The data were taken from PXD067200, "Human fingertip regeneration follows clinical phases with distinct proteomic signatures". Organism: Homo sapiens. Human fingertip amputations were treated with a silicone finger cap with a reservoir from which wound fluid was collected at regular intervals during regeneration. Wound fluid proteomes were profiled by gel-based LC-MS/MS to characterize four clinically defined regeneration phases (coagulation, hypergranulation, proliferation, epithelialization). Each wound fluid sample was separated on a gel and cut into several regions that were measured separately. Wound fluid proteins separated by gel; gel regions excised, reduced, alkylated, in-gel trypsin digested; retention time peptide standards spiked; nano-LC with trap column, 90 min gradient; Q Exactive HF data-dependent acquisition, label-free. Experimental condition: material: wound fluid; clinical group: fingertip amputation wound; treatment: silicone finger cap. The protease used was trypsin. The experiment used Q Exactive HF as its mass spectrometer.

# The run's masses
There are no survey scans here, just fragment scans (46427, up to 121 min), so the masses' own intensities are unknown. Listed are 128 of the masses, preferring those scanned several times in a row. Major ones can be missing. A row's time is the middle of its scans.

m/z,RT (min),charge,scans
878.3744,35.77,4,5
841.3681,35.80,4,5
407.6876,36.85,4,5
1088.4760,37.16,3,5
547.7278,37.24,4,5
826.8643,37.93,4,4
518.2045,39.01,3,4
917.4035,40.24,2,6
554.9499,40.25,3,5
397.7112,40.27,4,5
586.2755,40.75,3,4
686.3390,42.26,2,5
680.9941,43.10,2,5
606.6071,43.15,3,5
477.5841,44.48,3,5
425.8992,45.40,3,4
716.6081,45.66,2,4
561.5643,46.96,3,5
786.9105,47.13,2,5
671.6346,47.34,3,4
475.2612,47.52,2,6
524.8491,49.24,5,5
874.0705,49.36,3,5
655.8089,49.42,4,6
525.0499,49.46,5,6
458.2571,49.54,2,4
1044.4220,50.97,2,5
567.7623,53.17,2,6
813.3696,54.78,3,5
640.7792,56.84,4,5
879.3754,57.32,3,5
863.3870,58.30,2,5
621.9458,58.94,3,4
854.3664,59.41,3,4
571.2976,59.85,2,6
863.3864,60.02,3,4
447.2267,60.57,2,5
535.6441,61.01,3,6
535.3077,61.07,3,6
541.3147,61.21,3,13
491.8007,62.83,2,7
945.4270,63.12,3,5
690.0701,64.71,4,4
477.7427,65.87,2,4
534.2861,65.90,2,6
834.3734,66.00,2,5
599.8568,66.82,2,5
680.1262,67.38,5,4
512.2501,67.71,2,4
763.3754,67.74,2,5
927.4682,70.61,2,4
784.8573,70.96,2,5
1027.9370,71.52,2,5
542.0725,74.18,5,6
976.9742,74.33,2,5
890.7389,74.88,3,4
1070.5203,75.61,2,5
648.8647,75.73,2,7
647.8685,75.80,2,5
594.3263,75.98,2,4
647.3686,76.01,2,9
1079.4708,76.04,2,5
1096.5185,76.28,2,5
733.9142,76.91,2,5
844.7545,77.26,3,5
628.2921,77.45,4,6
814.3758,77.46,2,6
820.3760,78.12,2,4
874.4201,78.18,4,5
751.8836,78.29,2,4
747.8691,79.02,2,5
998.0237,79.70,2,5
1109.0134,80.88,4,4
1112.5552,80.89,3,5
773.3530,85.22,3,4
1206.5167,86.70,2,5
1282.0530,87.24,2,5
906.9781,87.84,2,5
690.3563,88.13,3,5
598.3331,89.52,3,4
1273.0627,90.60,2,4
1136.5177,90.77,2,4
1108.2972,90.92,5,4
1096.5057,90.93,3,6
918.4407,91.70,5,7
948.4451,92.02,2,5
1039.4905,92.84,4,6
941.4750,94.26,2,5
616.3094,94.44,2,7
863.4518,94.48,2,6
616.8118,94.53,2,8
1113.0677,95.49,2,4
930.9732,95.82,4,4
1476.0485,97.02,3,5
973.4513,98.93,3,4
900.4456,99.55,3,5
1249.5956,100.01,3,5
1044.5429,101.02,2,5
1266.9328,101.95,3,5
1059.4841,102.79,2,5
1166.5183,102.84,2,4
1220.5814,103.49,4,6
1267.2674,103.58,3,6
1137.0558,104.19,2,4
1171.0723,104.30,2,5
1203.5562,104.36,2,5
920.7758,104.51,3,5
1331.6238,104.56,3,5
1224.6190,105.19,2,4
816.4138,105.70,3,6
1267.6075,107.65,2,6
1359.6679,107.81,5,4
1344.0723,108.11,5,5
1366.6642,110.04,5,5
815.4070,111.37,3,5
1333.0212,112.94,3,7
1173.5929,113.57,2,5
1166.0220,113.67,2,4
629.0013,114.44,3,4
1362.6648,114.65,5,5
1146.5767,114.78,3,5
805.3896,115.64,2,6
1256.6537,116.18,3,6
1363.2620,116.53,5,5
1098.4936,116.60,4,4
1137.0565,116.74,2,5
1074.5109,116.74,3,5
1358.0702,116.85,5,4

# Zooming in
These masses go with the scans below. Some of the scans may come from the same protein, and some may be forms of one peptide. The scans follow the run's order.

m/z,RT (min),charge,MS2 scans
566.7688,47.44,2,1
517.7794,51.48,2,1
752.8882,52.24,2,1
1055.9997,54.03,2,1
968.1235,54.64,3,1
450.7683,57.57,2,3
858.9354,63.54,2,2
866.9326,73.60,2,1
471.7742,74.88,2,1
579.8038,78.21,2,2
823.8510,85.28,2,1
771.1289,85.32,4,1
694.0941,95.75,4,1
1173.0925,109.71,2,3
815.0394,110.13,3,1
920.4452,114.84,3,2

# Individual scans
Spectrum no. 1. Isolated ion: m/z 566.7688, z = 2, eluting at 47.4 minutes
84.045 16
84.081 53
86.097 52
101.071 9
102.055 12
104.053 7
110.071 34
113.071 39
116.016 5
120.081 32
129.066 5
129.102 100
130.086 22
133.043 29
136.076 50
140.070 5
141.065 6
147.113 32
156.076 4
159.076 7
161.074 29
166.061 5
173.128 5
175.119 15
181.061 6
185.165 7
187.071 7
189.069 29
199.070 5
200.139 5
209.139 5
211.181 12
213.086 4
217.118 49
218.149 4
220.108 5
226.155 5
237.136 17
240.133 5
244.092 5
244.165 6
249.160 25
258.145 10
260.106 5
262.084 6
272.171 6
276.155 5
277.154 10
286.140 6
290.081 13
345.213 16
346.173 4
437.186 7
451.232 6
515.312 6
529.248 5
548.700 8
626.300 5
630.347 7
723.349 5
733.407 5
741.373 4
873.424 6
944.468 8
Leading candidate: GMADQDGLKPT (prob. 99%)
Annotation:
84.045 16 immonium Q-NH3
84.081 53 immonium K-NH3
86.097 52 immonium L/I
101.071 9 immonium Q
102.055 12 y1-H2O
104.053 7 immonium M
110.071 34 ?
113.071 39 ?
116.016 5 ?
120.081 32 ?
129.066 5 ?
129.102 100 ?
130.086 22 ?
133.043 29 ?
136.076 50 ?
140.070 5 ?
141.065 6 ?
147.113 32 ?
156.076 4 ?
159.076 7 ?
161.074 29 a2
166.061 5 ?
173.128 5 ?
175.119 15 ?
181.061 6 ?
185.165 7 ?
187.071 7 ?
189.069 29 b2
199.070 5 ?
200.139 5 ?
209.139 5 ?
211.181 12 ?
213.086 4 ?
217.118 49 y2
218.149 4 ?
220.108 5 ?
226.155 5 ?
237.136 17 ?
240.133 5 ?
244.092 5 ?
244.165 6 ?
249.160 25 y5-H2O²⁺
258.145 10 ?
260.106 5 b3
262.084 6 ?
272.171 6 ?
276.155 5 ?
277.154 10 ?
286.140 6 internal DGL
290.081 13 ?
345.213 16 y3
346.173 4 ?
437.186 7 ?
451.232 6 ?
515.312 6 ?
529.248 5 y10-H2O²⁺
548.700 8 ?
626.300 5 ?
630.347 7 y6
723.349 5 ?
733.407 5 ?
741.373 4 y7-NH3
873.424 6 y8
944.468 8 y9

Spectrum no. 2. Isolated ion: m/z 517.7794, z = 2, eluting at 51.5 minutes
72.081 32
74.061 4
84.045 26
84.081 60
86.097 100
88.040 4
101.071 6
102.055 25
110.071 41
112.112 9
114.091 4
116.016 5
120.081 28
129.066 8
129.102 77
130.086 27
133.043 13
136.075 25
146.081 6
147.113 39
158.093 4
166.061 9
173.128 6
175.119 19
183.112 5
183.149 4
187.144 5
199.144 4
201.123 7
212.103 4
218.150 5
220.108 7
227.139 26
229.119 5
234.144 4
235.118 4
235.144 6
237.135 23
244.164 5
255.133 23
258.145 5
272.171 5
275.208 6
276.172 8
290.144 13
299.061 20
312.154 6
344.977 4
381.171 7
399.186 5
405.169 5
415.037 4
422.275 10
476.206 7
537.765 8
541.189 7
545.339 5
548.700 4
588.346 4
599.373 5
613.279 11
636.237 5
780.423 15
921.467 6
Leading candidate: [Delta:H(2)C(2)]-LDGSVDFKK (prob. 80%); anything else (prob. 20%)
Annotation:
72.081 32 immonium V
74.061 4 ?
84.045 26 ?
84.081 60 immonium K-NH3
86.097 100 immonium L/I
88.040 4 immonium D
101.071 6 ?
102.055 25 ?
110.071 41 ?
112.112 9 a1
114.091 4 ?
116.016 5 ?
120.081 28 immonium F
129.066 8 ?
129.102 77 y1-H2O
130.086 27 y1-NH3
133.043 13 ?
136.075 25 ?
146.081 6 ?
147.113 39 y1
158.093 4 ?
166.061 9 ?
173.128 6 ?
175.119 19 ?
183.112 5 ?
183.149 4 ?
187.144 5 ?
199.144 4 ?
201.123 7 ?
212.103 4 ?
218.150 5 ?
220.108 7 ?
227.139 26 a2
229.119 5 ?
234.144 4 ?
235.118 4 ?
235.144 6 ?
237.135 23 ?
244.164 5 ?
255.133 23 b2
258.145 5 ?
272.171 5 ?
275.208 6 y2
276.172 8 ?
290.144 13 ?
299.061 20 ?
312.154 6 b3
344.977 4 ?
381.171 7 ?
399.186 5 b4
405.169 5 ?
415.037 4 ?
422.275 10 y3
476.206 7 ?
537.765 8 ?
541.189 7 ?
545.339 5 ?
548.700 4 ?
588.346 4 ?
599.373 5 ?
613.279 11 b6
636.237 5 ?
780.423 15 y7
921.467 6 ?

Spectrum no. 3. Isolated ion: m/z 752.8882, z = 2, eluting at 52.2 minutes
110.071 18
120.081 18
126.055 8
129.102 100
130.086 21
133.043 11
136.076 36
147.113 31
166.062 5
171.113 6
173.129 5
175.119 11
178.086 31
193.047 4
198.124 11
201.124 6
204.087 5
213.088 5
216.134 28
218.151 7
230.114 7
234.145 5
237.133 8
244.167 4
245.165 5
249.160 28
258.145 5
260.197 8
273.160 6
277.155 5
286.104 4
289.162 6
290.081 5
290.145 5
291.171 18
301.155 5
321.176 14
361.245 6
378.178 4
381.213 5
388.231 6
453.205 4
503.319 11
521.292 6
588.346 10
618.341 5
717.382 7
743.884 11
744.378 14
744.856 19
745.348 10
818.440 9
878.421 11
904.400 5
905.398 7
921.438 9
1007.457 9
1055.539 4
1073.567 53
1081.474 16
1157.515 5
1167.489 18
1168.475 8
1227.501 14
Leading candidate: ESSKPNMIDAATLK (prob. 90%)
Annotation:
110.071 18 ?
120.081 18 ?
126.055 8 ?
129.102 100 y1-H2O
130.086 21 y1-NH3
133.043 11 ?
136.076 36 ?
147.113 31 y1
166.062 5 ?
171.113 6 ?
173.129 5 ?
175.119 11 ?
178.086 31 ?
193.047 4 ?
198.124 11 ?
201.124 6 ?
204.087 5 ?
213.088 5 ?
216.134 28 ?
218.151 7 ?
230.114 7 ?
234.145 5 ?
237.133 8 ?
244.167 4 ?
245.165 5 ?
249.160 28 ?
258.145 5 ?
260.197 8 y2
273.160 6 ?
277.155 5 ?
286.104 4 b3-H2O
289.162 6 ?
290.081 5 ?
290.145 5 ?
291.171 18 ?
301.155 5 ?
321.176 14 ?
361.245 6 y3
378.178 4 ?
381.213 5 ?
388.231 6 ?
453.205 4 ?
503.319 11 y5
521.292 6 ?
588.346 10 ?
618.341 5 y6
717.382 7 ?
743.884 11 parent-H2O²⁺
744.378 14 parent-NH3²⁺
744.856 19 ?
745.348 10 ?
818.440 9 ?
878.421 11 ?
904.400 5 ?
905.398 7 ?
921.438 9 ?
1007.457 9 ?
1055.539 4 ?
1073.567 53 y10
1081.474 16 ?
1157.515 5 ?
1167.489 18 ?
1168.475 8 ?
1227.501 14 ?

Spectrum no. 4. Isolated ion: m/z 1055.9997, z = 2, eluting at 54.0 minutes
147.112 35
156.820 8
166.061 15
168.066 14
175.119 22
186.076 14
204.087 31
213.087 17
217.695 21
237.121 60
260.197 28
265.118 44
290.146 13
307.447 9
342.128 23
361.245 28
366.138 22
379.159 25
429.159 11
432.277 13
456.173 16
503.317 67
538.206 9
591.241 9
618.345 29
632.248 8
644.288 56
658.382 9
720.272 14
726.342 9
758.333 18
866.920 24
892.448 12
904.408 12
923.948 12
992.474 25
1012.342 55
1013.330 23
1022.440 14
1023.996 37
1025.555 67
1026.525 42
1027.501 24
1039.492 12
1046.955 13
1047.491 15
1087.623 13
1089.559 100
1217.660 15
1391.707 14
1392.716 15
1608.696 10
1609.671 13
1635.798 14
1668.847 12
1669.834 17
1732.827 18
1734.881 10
Compared with scan 3, this peptide measures about 606.22 Da heavier. Recurring here: scan 3's y1, y2, y3, y5 and y6.
Leading candidate: TYNPDESSKPNM[Oxidation]IDAATLK (prob. 95%)
Annotation:
147.112 35 y1
156.820 8 ?
166.061 15 ?
168.066 14 ?
175.119 22 ?
186.076 14 ?
204.087 31 ?
213.087 17 internal PD
217.695 21 ?
237.121 60 a2
260.197 28 y2
265.118 44 b2
290.146 13 ?
307.447 9 ?
342.128 23 internal PDE
361.245 28 y3
366.138 22 ?
379.159 25 b3
429.159 11 internal PDES
432.277 13 y4
456.173 16 internal NPDE
503.317 67 y5
538.206 9 ?
591.241 9 b5
618.345 29 y6
632.248 8 ?
644.288 56 internal PDESSK
658.382 9 ?
720.272 14 b6
726.342 9 ?
758.333 18 ?
866.920 24 y16²⁺
892.448 12 ?
904.408 12 ?
923.948 12 y17²⁺
992.474 25 ?
1012.342 55 ?
1013.330 23 ?
1022.440 14 b9
1023.996 37 parent-CH4SO²⁺
1025.555 67 y10-CH4SO
1026.525 42 ?
1027.501 24 ?
1039.492 12 ?
1046.955 13 ?
1047.491 15 parent-NH3²⁺
1087.623 13 ?
1089.559 100 y10
1217.660 15 y11
1391.707 14 y13
1392.716 15 y13 iso1
1608.696 10 b14
1609.671 13 ?
1635.798 14 y15
1668.847 12 y16-CH4SO
1669.834 17 ?
1732.827 18 y16
1734.881 10 ?

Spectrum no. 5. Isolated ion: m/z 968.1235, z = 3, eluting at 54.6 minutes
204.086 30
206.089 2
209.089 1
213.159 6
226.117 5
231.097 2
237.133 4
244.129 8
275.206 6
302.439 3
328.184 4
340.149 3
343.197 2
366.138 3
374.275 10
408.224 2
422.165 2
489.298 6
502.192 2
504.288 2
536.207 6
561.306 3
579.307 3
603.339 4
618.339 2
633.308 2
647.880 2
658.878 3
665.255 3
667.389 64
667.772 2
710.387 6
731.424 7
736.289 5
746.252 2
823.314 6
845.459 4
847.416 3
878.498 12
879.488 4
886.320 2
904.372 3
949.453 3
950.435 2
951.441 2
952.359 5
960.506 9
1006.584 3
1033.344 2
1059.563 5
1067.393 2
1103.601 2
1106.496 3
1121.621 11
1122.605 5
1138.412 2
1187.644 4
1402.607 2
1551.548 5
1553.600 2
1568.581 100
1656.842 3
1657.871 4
Leading candidate: unknown

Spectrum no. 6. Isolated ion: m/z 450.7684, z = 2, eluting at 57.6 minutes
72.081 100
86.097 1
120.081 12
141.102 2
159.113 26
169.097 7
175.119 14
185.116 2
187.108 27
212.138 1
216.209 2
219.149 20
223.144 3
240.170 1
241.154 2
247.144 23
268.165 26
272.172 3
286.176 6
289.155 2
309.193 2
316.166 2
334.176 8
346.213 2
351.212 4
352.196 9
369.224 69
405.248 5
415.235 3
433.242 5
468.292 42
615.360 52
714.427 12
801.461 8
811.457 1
Leading candidate: VSVFVPPR (prob. 99%)
Annotation:
72.081 100 immonium V
86.097 1 ?
120.081 12 immonium F
141.102 2 ?
159.113 26 a2
169.097 7 b2-H2O
175.119 14 y1
185.116 2 ?
187.108 27 b2
212.138 1 ?
216.209 2 ?
219.149 20 internal VF-CO
223.144 3 ?
240.170 1 ?
241.154 2 ?
247.144 23 internal VF
268.165 26 b3-H2O
272.172 3 y2
286.176 6 b3
289.155 2 ?
309.193 2 ?
316.166 2 internal SVF-H2O
334.176 8 internal SVF
346.213 2 internal VFV
351.212 4 y3-H2O
352.196 9 y3-NH3
369.224 69 y3
405.248 5 a4
415.235 3 b4-H2O
433.242 5 b4
468.292 42 y4
615.360 52 y5
714.427 12 y6
801.461 8 y7
811.457 1 ?

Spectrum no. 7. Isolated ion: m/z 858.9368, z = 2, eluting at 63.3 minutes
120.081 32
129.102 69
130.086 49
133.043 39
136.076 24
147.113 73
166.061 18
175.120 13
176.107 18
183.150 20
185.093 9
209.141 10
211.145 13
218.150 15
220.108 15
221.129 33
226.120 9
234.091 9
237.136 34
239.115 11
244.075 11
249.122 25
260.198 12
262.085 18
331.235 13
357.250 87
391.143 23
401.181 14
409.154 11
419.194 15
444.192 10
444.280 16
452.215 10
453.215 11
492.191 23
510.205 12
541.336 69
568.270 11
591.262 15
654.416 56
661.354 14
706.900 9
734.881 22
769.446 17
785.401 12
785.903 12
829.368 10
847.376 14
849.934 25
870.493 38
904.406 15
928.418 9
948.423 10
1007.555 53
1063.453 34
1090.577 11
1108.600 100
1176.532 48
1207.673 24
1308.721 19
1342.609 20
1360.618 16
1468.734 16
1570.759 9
Leading candidate: FTC[Carbamidomethyl]TVTHTDLPSPLK (prob. 99%)
Annotation:
120.081 32 immonium F
129.102 69 y1-H2O
130.086 49 y1-NH3
133.043 39 immonium C(cam)
136.076 24 ?
147.113 73 y1
166.061 18 ?
175.120 13 ?
176.107 18 ?
183.150 20 internal LP-CO
185.093 9 internal PS
209.141 10 ?
211.145 13 internal LP
218.150 15 ?
220.108 15 ?
221.129 33 a2
226.120 9 ?
234.091 9 internal TC[Carbamidomethyl]-CO
237.136 34 ?
239.115 11 internal TH
244.075 11 internal TC[Carbamidomethyl]-H2O
249.122 25 b2
260.198 12 y2
262.085 18 internal TC[Carbamidomethyl]
331.235 13 ?
357.250 87 y3
391.143 23 b3-H2O
401.181 14 ?
409.154 11 b3
419.194 15 ?
444.192 10 ?
444.280 16 y4
452.215 10 ?
453.215 11 ?
492.191 23 b4-H2O
510.205 12 b4
541.336 69 y5
568.270 11 ?
591.262 15 b5-H2O
654.416 56 y6
661.354 14 ?
706.900 9 ?
734.881 22 y13²⁺
769.446 17 y7
785.401 12 y14²⁺
785.903 12 y14²⁺ iso1
829.368 10 b7-H2O
847.376 14 b7
849.934 25 parent-H2O²⁺
870.493 38 y8
904.406 15 ?
928.418 9 ?
948.423 10 b8
1007.555 53 y9
1063.453 34 b9
1090.577 11 y10-H2O
1108.600 100 y10
1176.532 48 b10
1207.673 24 y11
1308.721 19 y12
1342.609 20 b12-H2O
1360.618 16 b12
1468.734 16 y13
1570.759 9 b14

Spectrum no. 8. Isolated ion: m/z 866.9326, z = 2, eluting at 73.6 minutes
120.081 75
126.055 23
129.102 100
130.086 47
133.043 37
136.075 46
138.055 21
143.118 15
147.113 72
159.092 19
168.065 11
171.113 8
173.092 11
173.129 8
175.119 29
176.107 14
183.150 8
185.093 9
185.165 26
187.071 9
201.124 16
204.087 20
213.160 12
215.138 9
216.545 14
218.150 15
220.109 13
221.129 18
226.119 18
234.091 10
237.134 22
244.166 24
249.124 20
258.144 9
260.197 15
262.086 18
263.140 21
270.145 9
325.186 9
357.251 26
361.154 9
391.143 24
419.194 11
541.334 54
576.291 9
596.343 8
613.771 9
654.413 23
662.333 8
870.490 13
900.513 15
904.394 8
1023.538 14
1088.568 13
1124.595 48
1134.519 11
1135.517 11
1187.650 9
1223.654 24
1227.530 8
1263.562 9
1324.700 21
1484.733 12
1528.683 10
Compared with scan 7, the neutral mass is about 15.99 Da heavier. Recurring here: that scan's b2, y1, y2, y3, y5, y6 and y8. Moved by the same mass: scan 7's y9 to 1023.538, y10 to 1124.595, y11 to 1223.654, y12 to 1324.700, y13 to 1484.733.
Leading candidate: FTC[Carbamidomethyl]TVTH[Oxidation]TDLPSPLK (prob. 90%)
Annotation:
120.081 75 immonium F
126.055 23 ?
129.102 100 y1-H2O
130.086 47 y1-NH3
133.043 37 immonium C(cam)
136.075 46 ?
138.055 21 ?
143.118 15 ?
147.113 72 y1
159.092 19 ?
168.065 11 ?
171.113 8 ?
173.092 11 ?
173.129 8 ?
175.119 29 ?
176.107 14 ?
183.150 8 ?
185.093 9 ?
185.165 26 ?
187.071 9 ?
201.124 16 ?
204.087 20 ?
213.160 12 ?
215.138 9 ?
216.545 14 ?
218.150 15 ?
220.109 13 ?
221.129 18 a2
226.119 18 ?
234.091 10 ?
237.134 22 ?
244.166 24 ?
249.124 20 b2
258.144 9 ?
260.197 15 y2
262.086 18 ?
263.140 21 ?
270.145 9 ?
325.186 9 ?
357.251 26 y3
361.154 9 internal C[Carbamidomethyl]TV
391.143 24 b3-H2O
419.194 11 ?
541.334 54 y5
576.291 9 ?
596.343 8 ?
613.771 9 ?
654.413 23 y6
662.333 8 ?
870.490 13 y8
900.513 15 ?
904.394 8 ?
1023.538 14 y9
1088.568 13 ?
1124.595 48 y10
1134.519 11 ?
1135.517 11 ?
1187.650 9 ?
1223.654 24 y11
1227.530 8 ?
1263.562 9 ?
1324.700 21 y12
1484.733 12 y13
1528.683 10 ?

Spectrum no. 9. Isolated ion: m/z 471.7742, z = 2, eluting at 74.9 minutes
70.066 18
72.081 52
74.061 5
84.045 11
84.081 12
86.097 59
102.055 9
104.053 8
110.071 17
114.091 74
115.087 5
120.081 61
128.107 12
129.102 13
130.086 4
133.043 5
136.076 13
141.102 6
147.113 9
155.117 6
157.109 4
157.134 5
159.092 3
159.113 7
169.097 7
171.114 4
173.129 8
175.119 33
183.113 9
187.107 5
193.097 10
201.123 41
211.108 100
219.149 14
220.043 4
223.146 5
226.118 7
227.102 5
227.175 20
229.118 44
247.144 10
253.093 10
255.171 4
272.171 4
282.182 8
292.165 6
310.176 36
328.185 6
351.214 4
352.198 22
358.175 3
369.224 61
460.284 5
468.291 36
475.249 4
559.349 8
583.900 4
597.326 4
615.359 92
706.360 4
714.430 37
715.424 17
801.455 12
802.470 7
Compared with scan 6, the neutral mass is about 42.01 Da heavier. Shared peaks include scan 6's y1, y2, y3, y4, y5, y6 and y7. Shifted by that mass: that scan's b2 to 229.118, b3 to 328.185, b4 to 475.249.
Leading candidate: [Acetyl]-VSVFVPPR (prob. 90%)
Annotation:
70.066 18 immonium P
72.081 52 immonium V
74.061 5 ?
84.045 11 ?
84.081 12 ?
86.097 59 ?
102.055 9 ?
104.053 8 ?
110.071 17 ?
114.091 74 a1
115.087 5 ?
120.081 61 immonium F
128.107 12 ?
129.102 13 ?
130.086 4 ?
133.043 5 ?
136.076 13 ?
141.102 6 ?
147.113 9 ?
155.117 6 ?
157.109 4 y1-H2O
157.134 5 ?
159.092 3 ?
159.113 7 internal SV-CO
169.097 7 internal SV-H2O
171.114 4 ?
173.129 8 ?
175.119 33 y1
183.113 9 ?
187.107 5 internal SV
193.097 10 ?
201.123 41 a2
211.108 100 b2-H2O
219.149 14 internal VF-CO
220.043 4 ?
223.146 5 ?
226.118 7 ?
227.102 5 ?
227.175 20 ?
229.118 44 b2
247.144 10 internal VF
253.093 10 ?
255.171 4 ?
272.171 4 y2
282.182 8 ?
292.165 6 ?
310.176 36 b3-H2O
328.185 6 b3
351.214 4 y3-H2O
352.198 22 y3-NH3
358.175 3 ?
369.224 61 y3
460.284 5 ?
468.291 36 y4
475.249 4 b4
559.349 8 ?
583.900 4 ?
597.326 4 ?
615.359 92 y5
706.360 4 ?
714.430 37 y6
715.424 17 ?
801.455 12 y7
802.470 7 ?

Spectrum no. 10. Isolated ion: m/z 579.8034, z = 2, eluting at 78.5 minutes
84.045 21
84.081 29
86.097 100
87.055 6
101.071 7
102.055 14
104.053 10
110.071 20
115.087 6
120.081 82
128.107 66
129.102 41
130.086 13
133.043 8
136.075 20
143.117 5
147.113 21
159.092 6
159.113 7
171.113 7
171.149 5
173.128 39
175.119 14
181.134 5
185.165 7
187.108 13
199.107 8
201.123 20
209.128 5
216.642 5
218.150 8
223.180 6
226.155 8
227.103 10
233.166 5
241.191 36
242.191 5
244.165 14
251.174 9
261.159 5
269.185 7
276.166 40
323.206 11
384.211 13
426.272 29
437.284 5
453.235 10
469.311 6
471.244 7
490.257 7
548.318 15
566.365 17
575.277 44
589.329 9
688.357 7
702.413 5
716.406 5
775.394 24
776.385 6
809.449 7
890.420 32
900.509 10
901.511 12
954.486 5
Leading candidate: [Acetyl]-LLDSLPSDTR (prob. 85%); anything else (prob. 15%)
Annotation:
84.045 21 ?
84.081 29 ?
86.097 100 immonium L/I
87.055 6 ?
101.071 7 ?
102.055 14 ?
104.053 10 ?
110.071 20 ?
115.087 6 ?
120.081 82 ?
128.107 66 a1
129.102 41 ?
130.086 13 ?
133.043 8 ?
136.075 20 ?
143.117 5 ?
147.113 21 ?
159.092 6 ?
159.113 7 ?
171.113 7 ?
171.149 5 ?
173.128 39 ?
175.119 14 y1
181.134 5 ?
185.165 7 ?
187.108 13 ?
199.107 8 ?
201.123 20 ?
209.128 5 ?
216.642 5 ?
218.150 8 ?
223.180 6 ?
226.155 8 ?
227.103 10 ?
233.166 5 ?
241.191 36 a2
242.191 5 ?
244.165 14 ?
251.174 9 b2-H2O
261.159 5 ?
269.185 7 b2
276.166 40 y2
323.206 11 ?
384.211 13 b3
426.272 29 ?
437.284 5 ?
453.235 10 b4-H2O
469.311 6 ?
471.244 7 b4
490.257 7 ?
548.318 15 ?
566.365 17 ?
575.277 44 y5
589.329 9 ?
688.357 7 y6
702.413 5 ?
716.406 5 ?
775.394 24 y7
776.385 6 ?
809.449 7 ?
890.420 32 y8
900.509 10 ?
901.511 12 ?
954.486 5 ?

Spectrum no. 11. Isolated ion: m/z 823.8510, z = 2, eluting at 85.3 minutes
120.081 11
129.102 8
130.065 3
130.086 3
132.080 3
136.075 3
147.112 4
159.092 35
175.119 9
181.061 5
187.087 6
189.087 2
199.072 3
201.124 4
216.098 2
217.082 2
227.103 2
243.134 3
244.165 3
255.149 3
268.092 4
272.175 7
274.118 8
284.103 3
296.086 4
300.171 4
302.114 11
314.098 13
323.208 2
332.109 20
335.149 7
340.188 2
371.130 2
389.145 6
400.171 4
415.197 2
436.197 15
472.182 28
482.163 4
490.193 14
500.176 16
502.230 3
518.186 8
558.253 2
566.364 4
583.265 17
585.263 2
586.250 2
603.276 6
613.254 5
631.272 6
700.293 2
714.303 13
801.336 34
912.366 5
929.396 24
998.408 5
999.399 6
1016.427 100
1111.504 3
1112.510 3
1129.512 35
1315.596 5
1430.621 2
Leading candidate: ESDWLGQSM[Oxidation]FTC[Propionamide]R (prob. 35%); anything else (prob. 65%)
Annotation:
120.081 11 immonium F
129.102 8 ?
130.065 3 ?
130.086 3 ?
132.080 3 ?
136.075 3 ?
147.112 4 ?
159.092 35 immonium W
175.119 9 y1
181.061 5 ?
187.087 6 ?
189.087 2 a2
199.072 3 b2-H2O
201.124 4 ?
216.098 2 internal QS
217.082 2 b2
227.103 2 ?
243.134 3 ?
244.165 3 ?
255.149 3 ?
268.092 4 ?
272.175 7 internal WL-CO
274.118 8 internal DW-CO
284.103 3 ?
296.086 4 ?
300.171 4 internal WL
302.114 11 internal DW
314.098 13 b3-H2O
323.208 2 ?
332.109 20 b3
335.149 7 ?
340.188 2 ?
371.130 2 ?
389.145 6 internal SDW
400.171 4 ?
415.197 2 internal DWL
436.197 15 ?
472.182 28 ?
482.163 4 ?
490.193 14 a4
500.176 16 b4-H2O
502.230 3 internal SDWL
518.186 8 b4
558.253 2 ?
566.364 4 ?
583.265 17 ?
585.263 2 ?
586.250 2 ?
603.276 6 a5
613.254 5 ?
631.272 6 b5
700.293 2 ?
714.303 13 ?
801.336 34 ?
912.366 5 ?
929.396 24 ?
998.408 5 y8-H2O
999.399 6 y8-NH3
1016.427 100 y8
1111.504 3 y9-H2O
1112.510 3 y9-H2O iso1
1129.512 35 y9
1315.596 5 y10
1430.621 2 y11

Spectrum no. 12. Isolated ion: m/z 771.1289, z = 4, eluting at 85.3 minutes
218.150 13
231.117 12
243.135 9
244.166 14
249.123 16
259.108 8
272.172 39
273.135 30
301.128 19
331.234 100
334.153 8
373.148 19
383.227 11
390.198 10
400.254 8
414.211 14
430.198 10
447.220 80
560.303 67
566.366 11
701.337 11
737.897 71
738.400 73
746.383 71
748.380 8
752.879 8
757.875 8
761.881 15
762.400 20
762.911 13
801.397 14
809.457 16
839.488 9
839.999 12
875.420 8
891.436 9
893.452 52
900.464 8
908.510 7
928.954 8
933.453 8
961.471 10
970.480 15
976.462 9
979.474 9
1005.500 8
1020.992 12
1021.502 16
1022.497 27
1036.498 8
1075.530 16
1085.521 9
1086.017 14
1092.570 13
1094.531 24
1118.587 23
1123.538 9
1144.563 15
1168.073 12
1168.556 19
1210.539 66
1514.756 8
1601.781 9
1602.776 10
Leading candidate: NWIQYK[Acetyl]EGFGHLSPTGTTEFWLGNEK (prob. 35%); anything else (prob. 65%)
Annotation:
218.150 13 ?
231.117 12 ?
243.135 9 ?
244.166 14 ?
249.123 16 ?
259.108 8 ?
272.172 39 ?
273.135 30 a2
301.128 19 b2
331.234 100 ?
334.153 8 ?
373.148 19 ?
383.227 11 ?
390.198 10 y3
400.254 8 ?
414.211 14 b3
430.198 10 y4-NH3
447.220 80 y4
560.303 67 y5
566.366 11 ?
701.337 11 ?
737.897 71 ?
738.400 73 ?
746.383 71 y6
748.380 8 ?
752.879 8 ?
757.875 8 ?
761.881 15 ?
762.400 20 ?
762.911 13 ?
801.397 14 ?
809.457 16 ?
839.488 9 ?
839.999 12 ?
875.420 8 ?
891.436 9 ?
893.452 52 y7
900.464 8 ?
908.510 7 ?
928.954 8 y17-NH3²⁺
933.453 8 ?
961.471 10 ?
970.480 15 ?
976.462 9 ?
979.474 9 ?
1005.500 8 ?
1020.992 12 ?
1021.502 16 b18-H2O²⁺
1022.497 27 y8
1036.498 8 ?
1075.530 16 ?
1085.521 9 ?
1086.017 14 b19-H2O²⁺
1092.570 13 ?
1094.531 24 ?
1118.587 23 ?
1123.538 9 y9
1144.563 15 ?
1168.073 12 ?
1168.556 19 b20²⁺
1210.539 66 ?
1514.756 8 ?
1601.781 9 ?
1602.776 10 b13

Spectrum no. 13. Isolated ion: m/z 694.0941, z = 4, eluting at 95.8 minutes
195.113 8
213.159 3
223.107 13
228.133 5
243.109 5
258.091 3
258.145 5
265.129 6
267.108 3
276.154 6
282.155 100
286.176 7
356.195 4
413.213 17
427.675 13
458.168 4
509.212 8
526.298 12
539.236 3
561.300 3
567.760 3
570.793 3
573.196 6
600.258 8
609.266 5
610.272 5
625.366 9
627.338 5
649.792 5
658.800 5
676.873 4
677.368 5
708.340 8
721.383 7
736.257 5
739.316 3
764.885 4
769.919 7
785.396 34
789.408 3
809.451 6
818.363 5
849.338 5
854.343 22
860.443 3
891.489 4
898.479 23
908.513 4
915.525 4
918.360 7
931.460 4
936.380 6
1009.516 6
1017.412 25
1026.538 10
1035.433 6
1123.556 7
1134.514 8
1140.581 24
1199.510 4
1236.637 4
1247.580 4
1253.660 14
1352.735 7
Leading candidate: LEDM[Oxidation]EQ[Deamidated]ALSPSVFKAIMEKLEMSK as its M+2 isotope (prob. 30%); LEDM[Oxidation]EQALSPSVFKAIMEKLEMSK as its M+3 isotope (prob. 10%); LEDMEQALSPSVFKAIM[Oxidation]EKLEMSK as its M+3 isotope (prob. 5%); anything else (prob. 55%)
Annotation for the leading candidate:
195.113 8 ?
213.159 3 ?
223.107 13 ?
228.133 5 ?
243.109 5 ?
258.091 3 ?
258.145 5 ?
265.129 6 ?
267.108 3 ?
276.154 6 ?
282.155 100 ?
286.176 7 ?
356.195 4 ?
413.213 17 ?
427.675 13 ?
458.168 4 ?
509.212 8 ?
526.298 12 ?
539.236 3 ?
561.300 3 ?
567.760 3 ?
570.793 3 ?
573.196 6 ?
600.258 8 ?
609.266 5 ?
610.272 5 ?
625.366 9 ?
627.338 5 ?
649.792 5 ?
658.800 5 ?
676.873 4 ?
677.368 5 ?
708.340 8 ?
721.383 7 ?
736.257 5 ?
739.316 3 ?
764.885 4 ?
769.919 7 ?
785.396 34 ?
789.408 3 ?
809.451 6 ?
818.363 5 ?
849.338 5 ?
854.343 22 ?
860.443 3 ?
891.489 4 ?
898.479 23 ?
908.513 4 ?
915.525 4 ?
918.360 7 ?
931.460 4 ?
936.380 6 ?
1009.516 6 ?
1017.412 25 b9-NH3
1026.538 10 ?
1035.433 6 ?
1123.556 7 ?
1134.514 8 ?
1140.581 24 ?
1199.510 4 ?
1236.637 4 ?
1247.580 4 ?
1253.660 14 ?
1352.735 7 ?

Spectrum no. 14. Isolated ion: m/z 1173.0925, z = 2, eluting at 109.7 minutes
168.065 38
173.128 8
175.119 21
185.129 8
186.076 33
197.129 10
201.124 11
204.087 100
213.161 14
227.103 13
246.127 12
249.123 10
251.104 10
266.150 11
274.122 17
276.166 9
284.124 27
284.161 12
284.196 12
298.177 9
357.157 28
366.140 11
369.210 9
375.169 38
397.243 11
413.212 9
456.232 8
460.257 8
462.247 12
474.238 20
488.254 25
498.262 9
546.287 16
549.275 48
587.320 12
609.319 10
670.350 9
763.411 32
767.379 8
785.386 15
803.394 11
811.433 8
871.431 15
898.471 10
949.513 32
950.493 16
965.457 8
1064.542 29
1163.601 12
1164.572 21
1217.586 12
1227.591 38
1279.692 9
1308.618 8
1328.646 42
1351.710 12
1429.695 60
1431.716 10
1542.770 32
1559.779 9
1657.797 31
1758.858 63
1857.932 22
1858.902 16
Leading candidate: LTC[Carbamidomethyl]LVTDLTTYDSVTISWTR (prob. 99%)
Annotation:
168.065 38 ?
173.128 8 internal VT-CO
175.119 21 y1
185.129 8 ?
186.076 33 ?
197.129 10 b2-H2O
201.124 11 internal VT
204.087 100 ?
213.161 14 internal LV
227.103 13 ?
246.127 12 internal C[Carbamidomethyl]L-CO
249.123 10 ?
251.104 10 ?
266.150 11 ?
274.122 17 internal C[Carbamidomethyl]L
276.166 9 y2
284.124 27 ?
284.161 12 ?
284.196 12 ?
298.177 9 ?
357.157 28 b3-H2O
366.140 11 ?
369.210 9 ?
375.169 38 b3
397.243 11 ?
413.212 9 ?
456.232 8 ?
460.257 8 a4
462.247 12 y3
474.238 20 internal TC[Carbamidomethyl]LV
488.254 25 b4
498.262 9 ?
546.287 16 ?
549.275 48 y4
587.320 12 b5
609.319 10 ?
670.350 9 b6-H2O
763.411 32 y6
767.379 8 ?
785.386 15 b7-H2O
803.394 11 b7
811.433 8 ?
871.431 15 y15-NH3²⁺
898.471 10 b8-H2O
949.513 32 y8
950.493 16 ?
965.457 8 ?
1064.542 29 y9
1163.601 12 ?
1164.572 21 parent-NH3²⁺
1217.586 12 ?
1227.591 38 y10
1279.692 9 ?
1308.618 8 ?
1328.646 42 y11
1351.710 12 ?
1429.695 60 y12
1431.716 10 ?
1542.770 32 y13
1559.779 9 ?
1657.797 31 y14
1758.858 63 y15
1857.932 22 y16
1858.902 16 ?

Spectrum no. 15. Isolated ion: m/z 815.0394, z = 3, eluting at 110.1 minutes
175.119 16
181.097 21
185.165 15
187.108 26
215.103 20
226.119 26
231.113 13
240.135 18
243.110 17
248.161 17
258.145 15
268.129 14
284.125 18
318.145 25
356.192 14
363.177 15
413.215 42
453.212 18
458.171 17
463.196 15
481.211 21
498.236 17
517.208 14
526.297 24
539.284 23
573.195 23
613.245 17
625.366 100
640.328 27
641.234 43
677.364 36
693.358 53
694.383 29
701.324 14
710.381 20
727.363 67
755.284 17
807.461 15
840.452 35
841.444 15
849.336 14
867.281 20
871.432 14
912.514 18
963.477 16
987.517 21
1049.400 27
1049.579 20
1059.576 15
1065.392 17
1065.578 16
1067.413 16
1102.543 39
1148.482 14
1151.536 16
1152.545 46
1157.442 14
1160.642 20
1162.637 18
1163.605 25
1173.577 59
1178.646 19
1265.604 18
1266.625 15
Leading candidate: [Delta:H(2)C(2)]-FGSYC[Carbamidomethyl]PTTC[Carbamidomethyl]GIADFLSTYQTK (prob. 90%)
Annotation:
175.119 16 ?
181.097 21 ?
185.165 15 ?
187.108 26 ?
215.103 20 ?
226.119 26 ?
231.113 13 b2
240.135 18 ?
243.110 17 ?
248.161 17 y2
258.145 15 ?
268.129 14 ?
284.125 18 ?
318.145 25 b3
356.192 14 ?
363.177 15 ?
413.215 42 ?
453.212 18 a4
458.171 17 ?
463.196 15 b4-H2O
481.211 21 b4
498.236 17 ?
517.208 14 internal PTTC[Carbamidomethyl]G
526.297 24 ?
539.284 23 y4
573.195 23 ?
613.245 17 a5
625.366 100 ?
640.328 27 y5
641.234 43 b5
677.364 36 ?
693.358 53 ?
694.383 29 ?
701.324 14 ?
710.381 20 ?
727.363 67 y6
755.284 17 ?
807.461 15 ?
840.452 35 y7
841.444 15 ?
849.336 14 ?
867.281 20 ?
871.432 14 ?
912.514 18 ?
963.477 16 ?
987.517 21 y8
1049.400 27 ?
1049.579 20 ?
1059.576 15 ?
1065.392 17 ?
1065.578 16 ?
1067.413 16 ?
1102.543 39 y9
1148.482 14 ?
1151.536 16 ?
1152.545 46 ?
1157.442 14 b10
1160.642 20 ?
1162.637 18 ?
1163.605 25 ?
1173.577 59 y10
1178.646 19 ?
1265.604 18 ?
1266.625 15 ?

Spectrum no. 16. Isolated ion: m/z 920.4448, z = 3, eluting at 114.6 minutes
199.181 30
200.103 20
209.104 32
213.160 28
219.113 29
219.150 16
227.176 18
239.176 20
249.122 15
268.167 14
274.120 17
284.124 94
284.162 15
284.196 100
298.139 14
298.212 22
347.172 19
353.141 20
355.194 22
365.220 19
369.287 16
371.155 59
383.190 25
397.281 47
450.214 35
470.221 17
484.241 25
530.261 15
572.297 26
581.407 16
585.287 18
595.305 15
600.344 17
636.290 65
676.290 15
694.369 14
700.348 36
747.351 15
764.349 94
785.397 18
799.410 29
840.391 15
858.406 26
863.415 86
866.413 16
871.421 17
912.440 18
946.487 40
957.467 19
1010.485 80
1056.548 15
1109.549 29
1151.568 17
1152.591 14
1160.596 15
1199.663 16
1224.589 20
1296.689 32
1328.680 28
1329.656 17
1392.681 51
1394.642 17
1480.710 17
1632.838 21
Leading candidate: ESATITC[Carbamidomethyl]LVTGFSPADVFVQWM[Oxidation]QR (prob. 40%); anything else (prob. 60%)
Annotation:
199.181 30 ?
200.103 20 ?
209.104 32 ?
213.160 28 ?
219.113 29 ?
219.150 16 ?
227.176 18 ?
239.176 20 ?
249.122 15 ?
268.167 14 ?
274.120 17 ?
284.124 94 internal PAD
284.162 15 ?
284.196 100 ?
298.139 14 ?
298.212 22 ?
347.172 19 ?
353.141 20 ?
355.194 22 ?
365.220 19 ?
369.287 16 ?
371.155 59 b4-H2O
383.190 25 internal PADV
397.281 47 ?
450.214 35 y3
470.221 17 ?
484.241 25 b5-H2O
530.261 15 internal PADVF
572.297 26 y4-CH4SO
581.407 16 ?
585.287 18 b6-H2O
595.305 15 ?
600.344 17 ?
636.290 65 y4
676.290 15 ?
694.369 14 ?
700.348 36 y5-CH4SO
747.351 15 ?
764.349 94 y5
785.397 18 ?
799.410 29 ?
840.391 15 ?
858.406 26 b8-H2O
863.415 86 y6
866.413 16 ?
871.421 17 ?
912.440 18 ?
946.487 40 y7-CH4SO
957.467 19 b9-H2O
1010.485 80 y7
1056.548 15 ?
1109.549 29 y8
1151.568 17 ?
1152.591 14 ?
1160.596 15 ?
1199.663 16 ?
1224.589 20 y9
1296.689 32 ?
1328.680 28 y11-CH4SO
1329.656 17 ?
1392.681 51 y11
1394.642 17 ?
1480.710 17 ?
1632.838 21 ?

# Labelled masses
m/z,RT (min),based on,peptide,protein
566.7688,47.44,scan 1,GMADQDGLKPT,ITIH1
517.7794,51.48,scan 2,[Delta:H(2)C(2)]-LDGSVDFKK (uncertain),"FGG, if the peptide is right"
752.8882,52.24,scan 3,ESSKPNMIDAATLK,FGG
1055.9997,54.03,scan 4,TYNPDESSKPNM[Oxidation]IDAATLK,FGG
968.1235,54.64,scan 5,unassigned,-
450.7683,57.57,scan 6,VSVFVPPR,IGHM (or a close relative)
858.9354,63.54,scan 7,FTC[Carbamidomethyl]TVTHTDLPSPLK,IGHM (or a close relative)
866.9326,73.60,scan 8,FTC[Carbamidomethyl]TVTH[Oxidation]TDLPSPLK,IGHM (or a close relative)
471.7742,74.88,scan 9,[Acetyl]-VSVFVPPR,IGHM (or a close relative)
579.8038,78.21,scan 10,[Acetyl]-LLDSLPSDTR,SERPING1
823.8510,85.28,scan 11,ESDWLGQSM[Oxidation]FTC[Propionamide]R (only a guess),"IGHM, if the peptide is right"
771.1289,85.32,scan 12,NWIQYK[Acetyl]EGFGHLSPTGTTEFWLGNEK (only a guess),"FGG, if the peptide is right"
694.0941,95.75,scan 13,LEDM[Oxidation]EQ[Deamidated]ALSPSVFKAIMEKLEMSK as its M+2 isotope (only a guess),"SERPING1, if the peptide is right"
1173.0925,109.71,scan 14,LTC[Carbamidomethyl]LVTDLTTYDSVTISWTR,IGHM (or a close relative)
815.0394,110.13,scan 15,[Delta:H(2)C(2)]-FGSYC[Carbamidomethyl]PTTC[Carbamidomethyl]GIADFLSTYQTK,FGG
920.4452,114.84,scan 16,ESATITC[Carbamidomethyl]LVTGFSPADVFVQWM[Oxidation]QR (only a guess),"IGHM (or a close relative), if the peptide is right"

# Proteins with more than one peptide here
- Scans 3, 4 and 15: 3 peptides of Fibrinogen gamma chain (FGG, P02679). These scans cover residues 41-61 and 93-111 of its 453 residues. Scans 2 and 12 may belong here too.
- Scans 6, 7, 8, 9 and 14: 3 peptides of Immunoglobulin heavy constant mu (IGHM, P01871). These scans cover residues 113-120, 242-261 and 301-315 of its 474 residues. Each could also come from a close relative. Scans 11 and 16 may belong here too.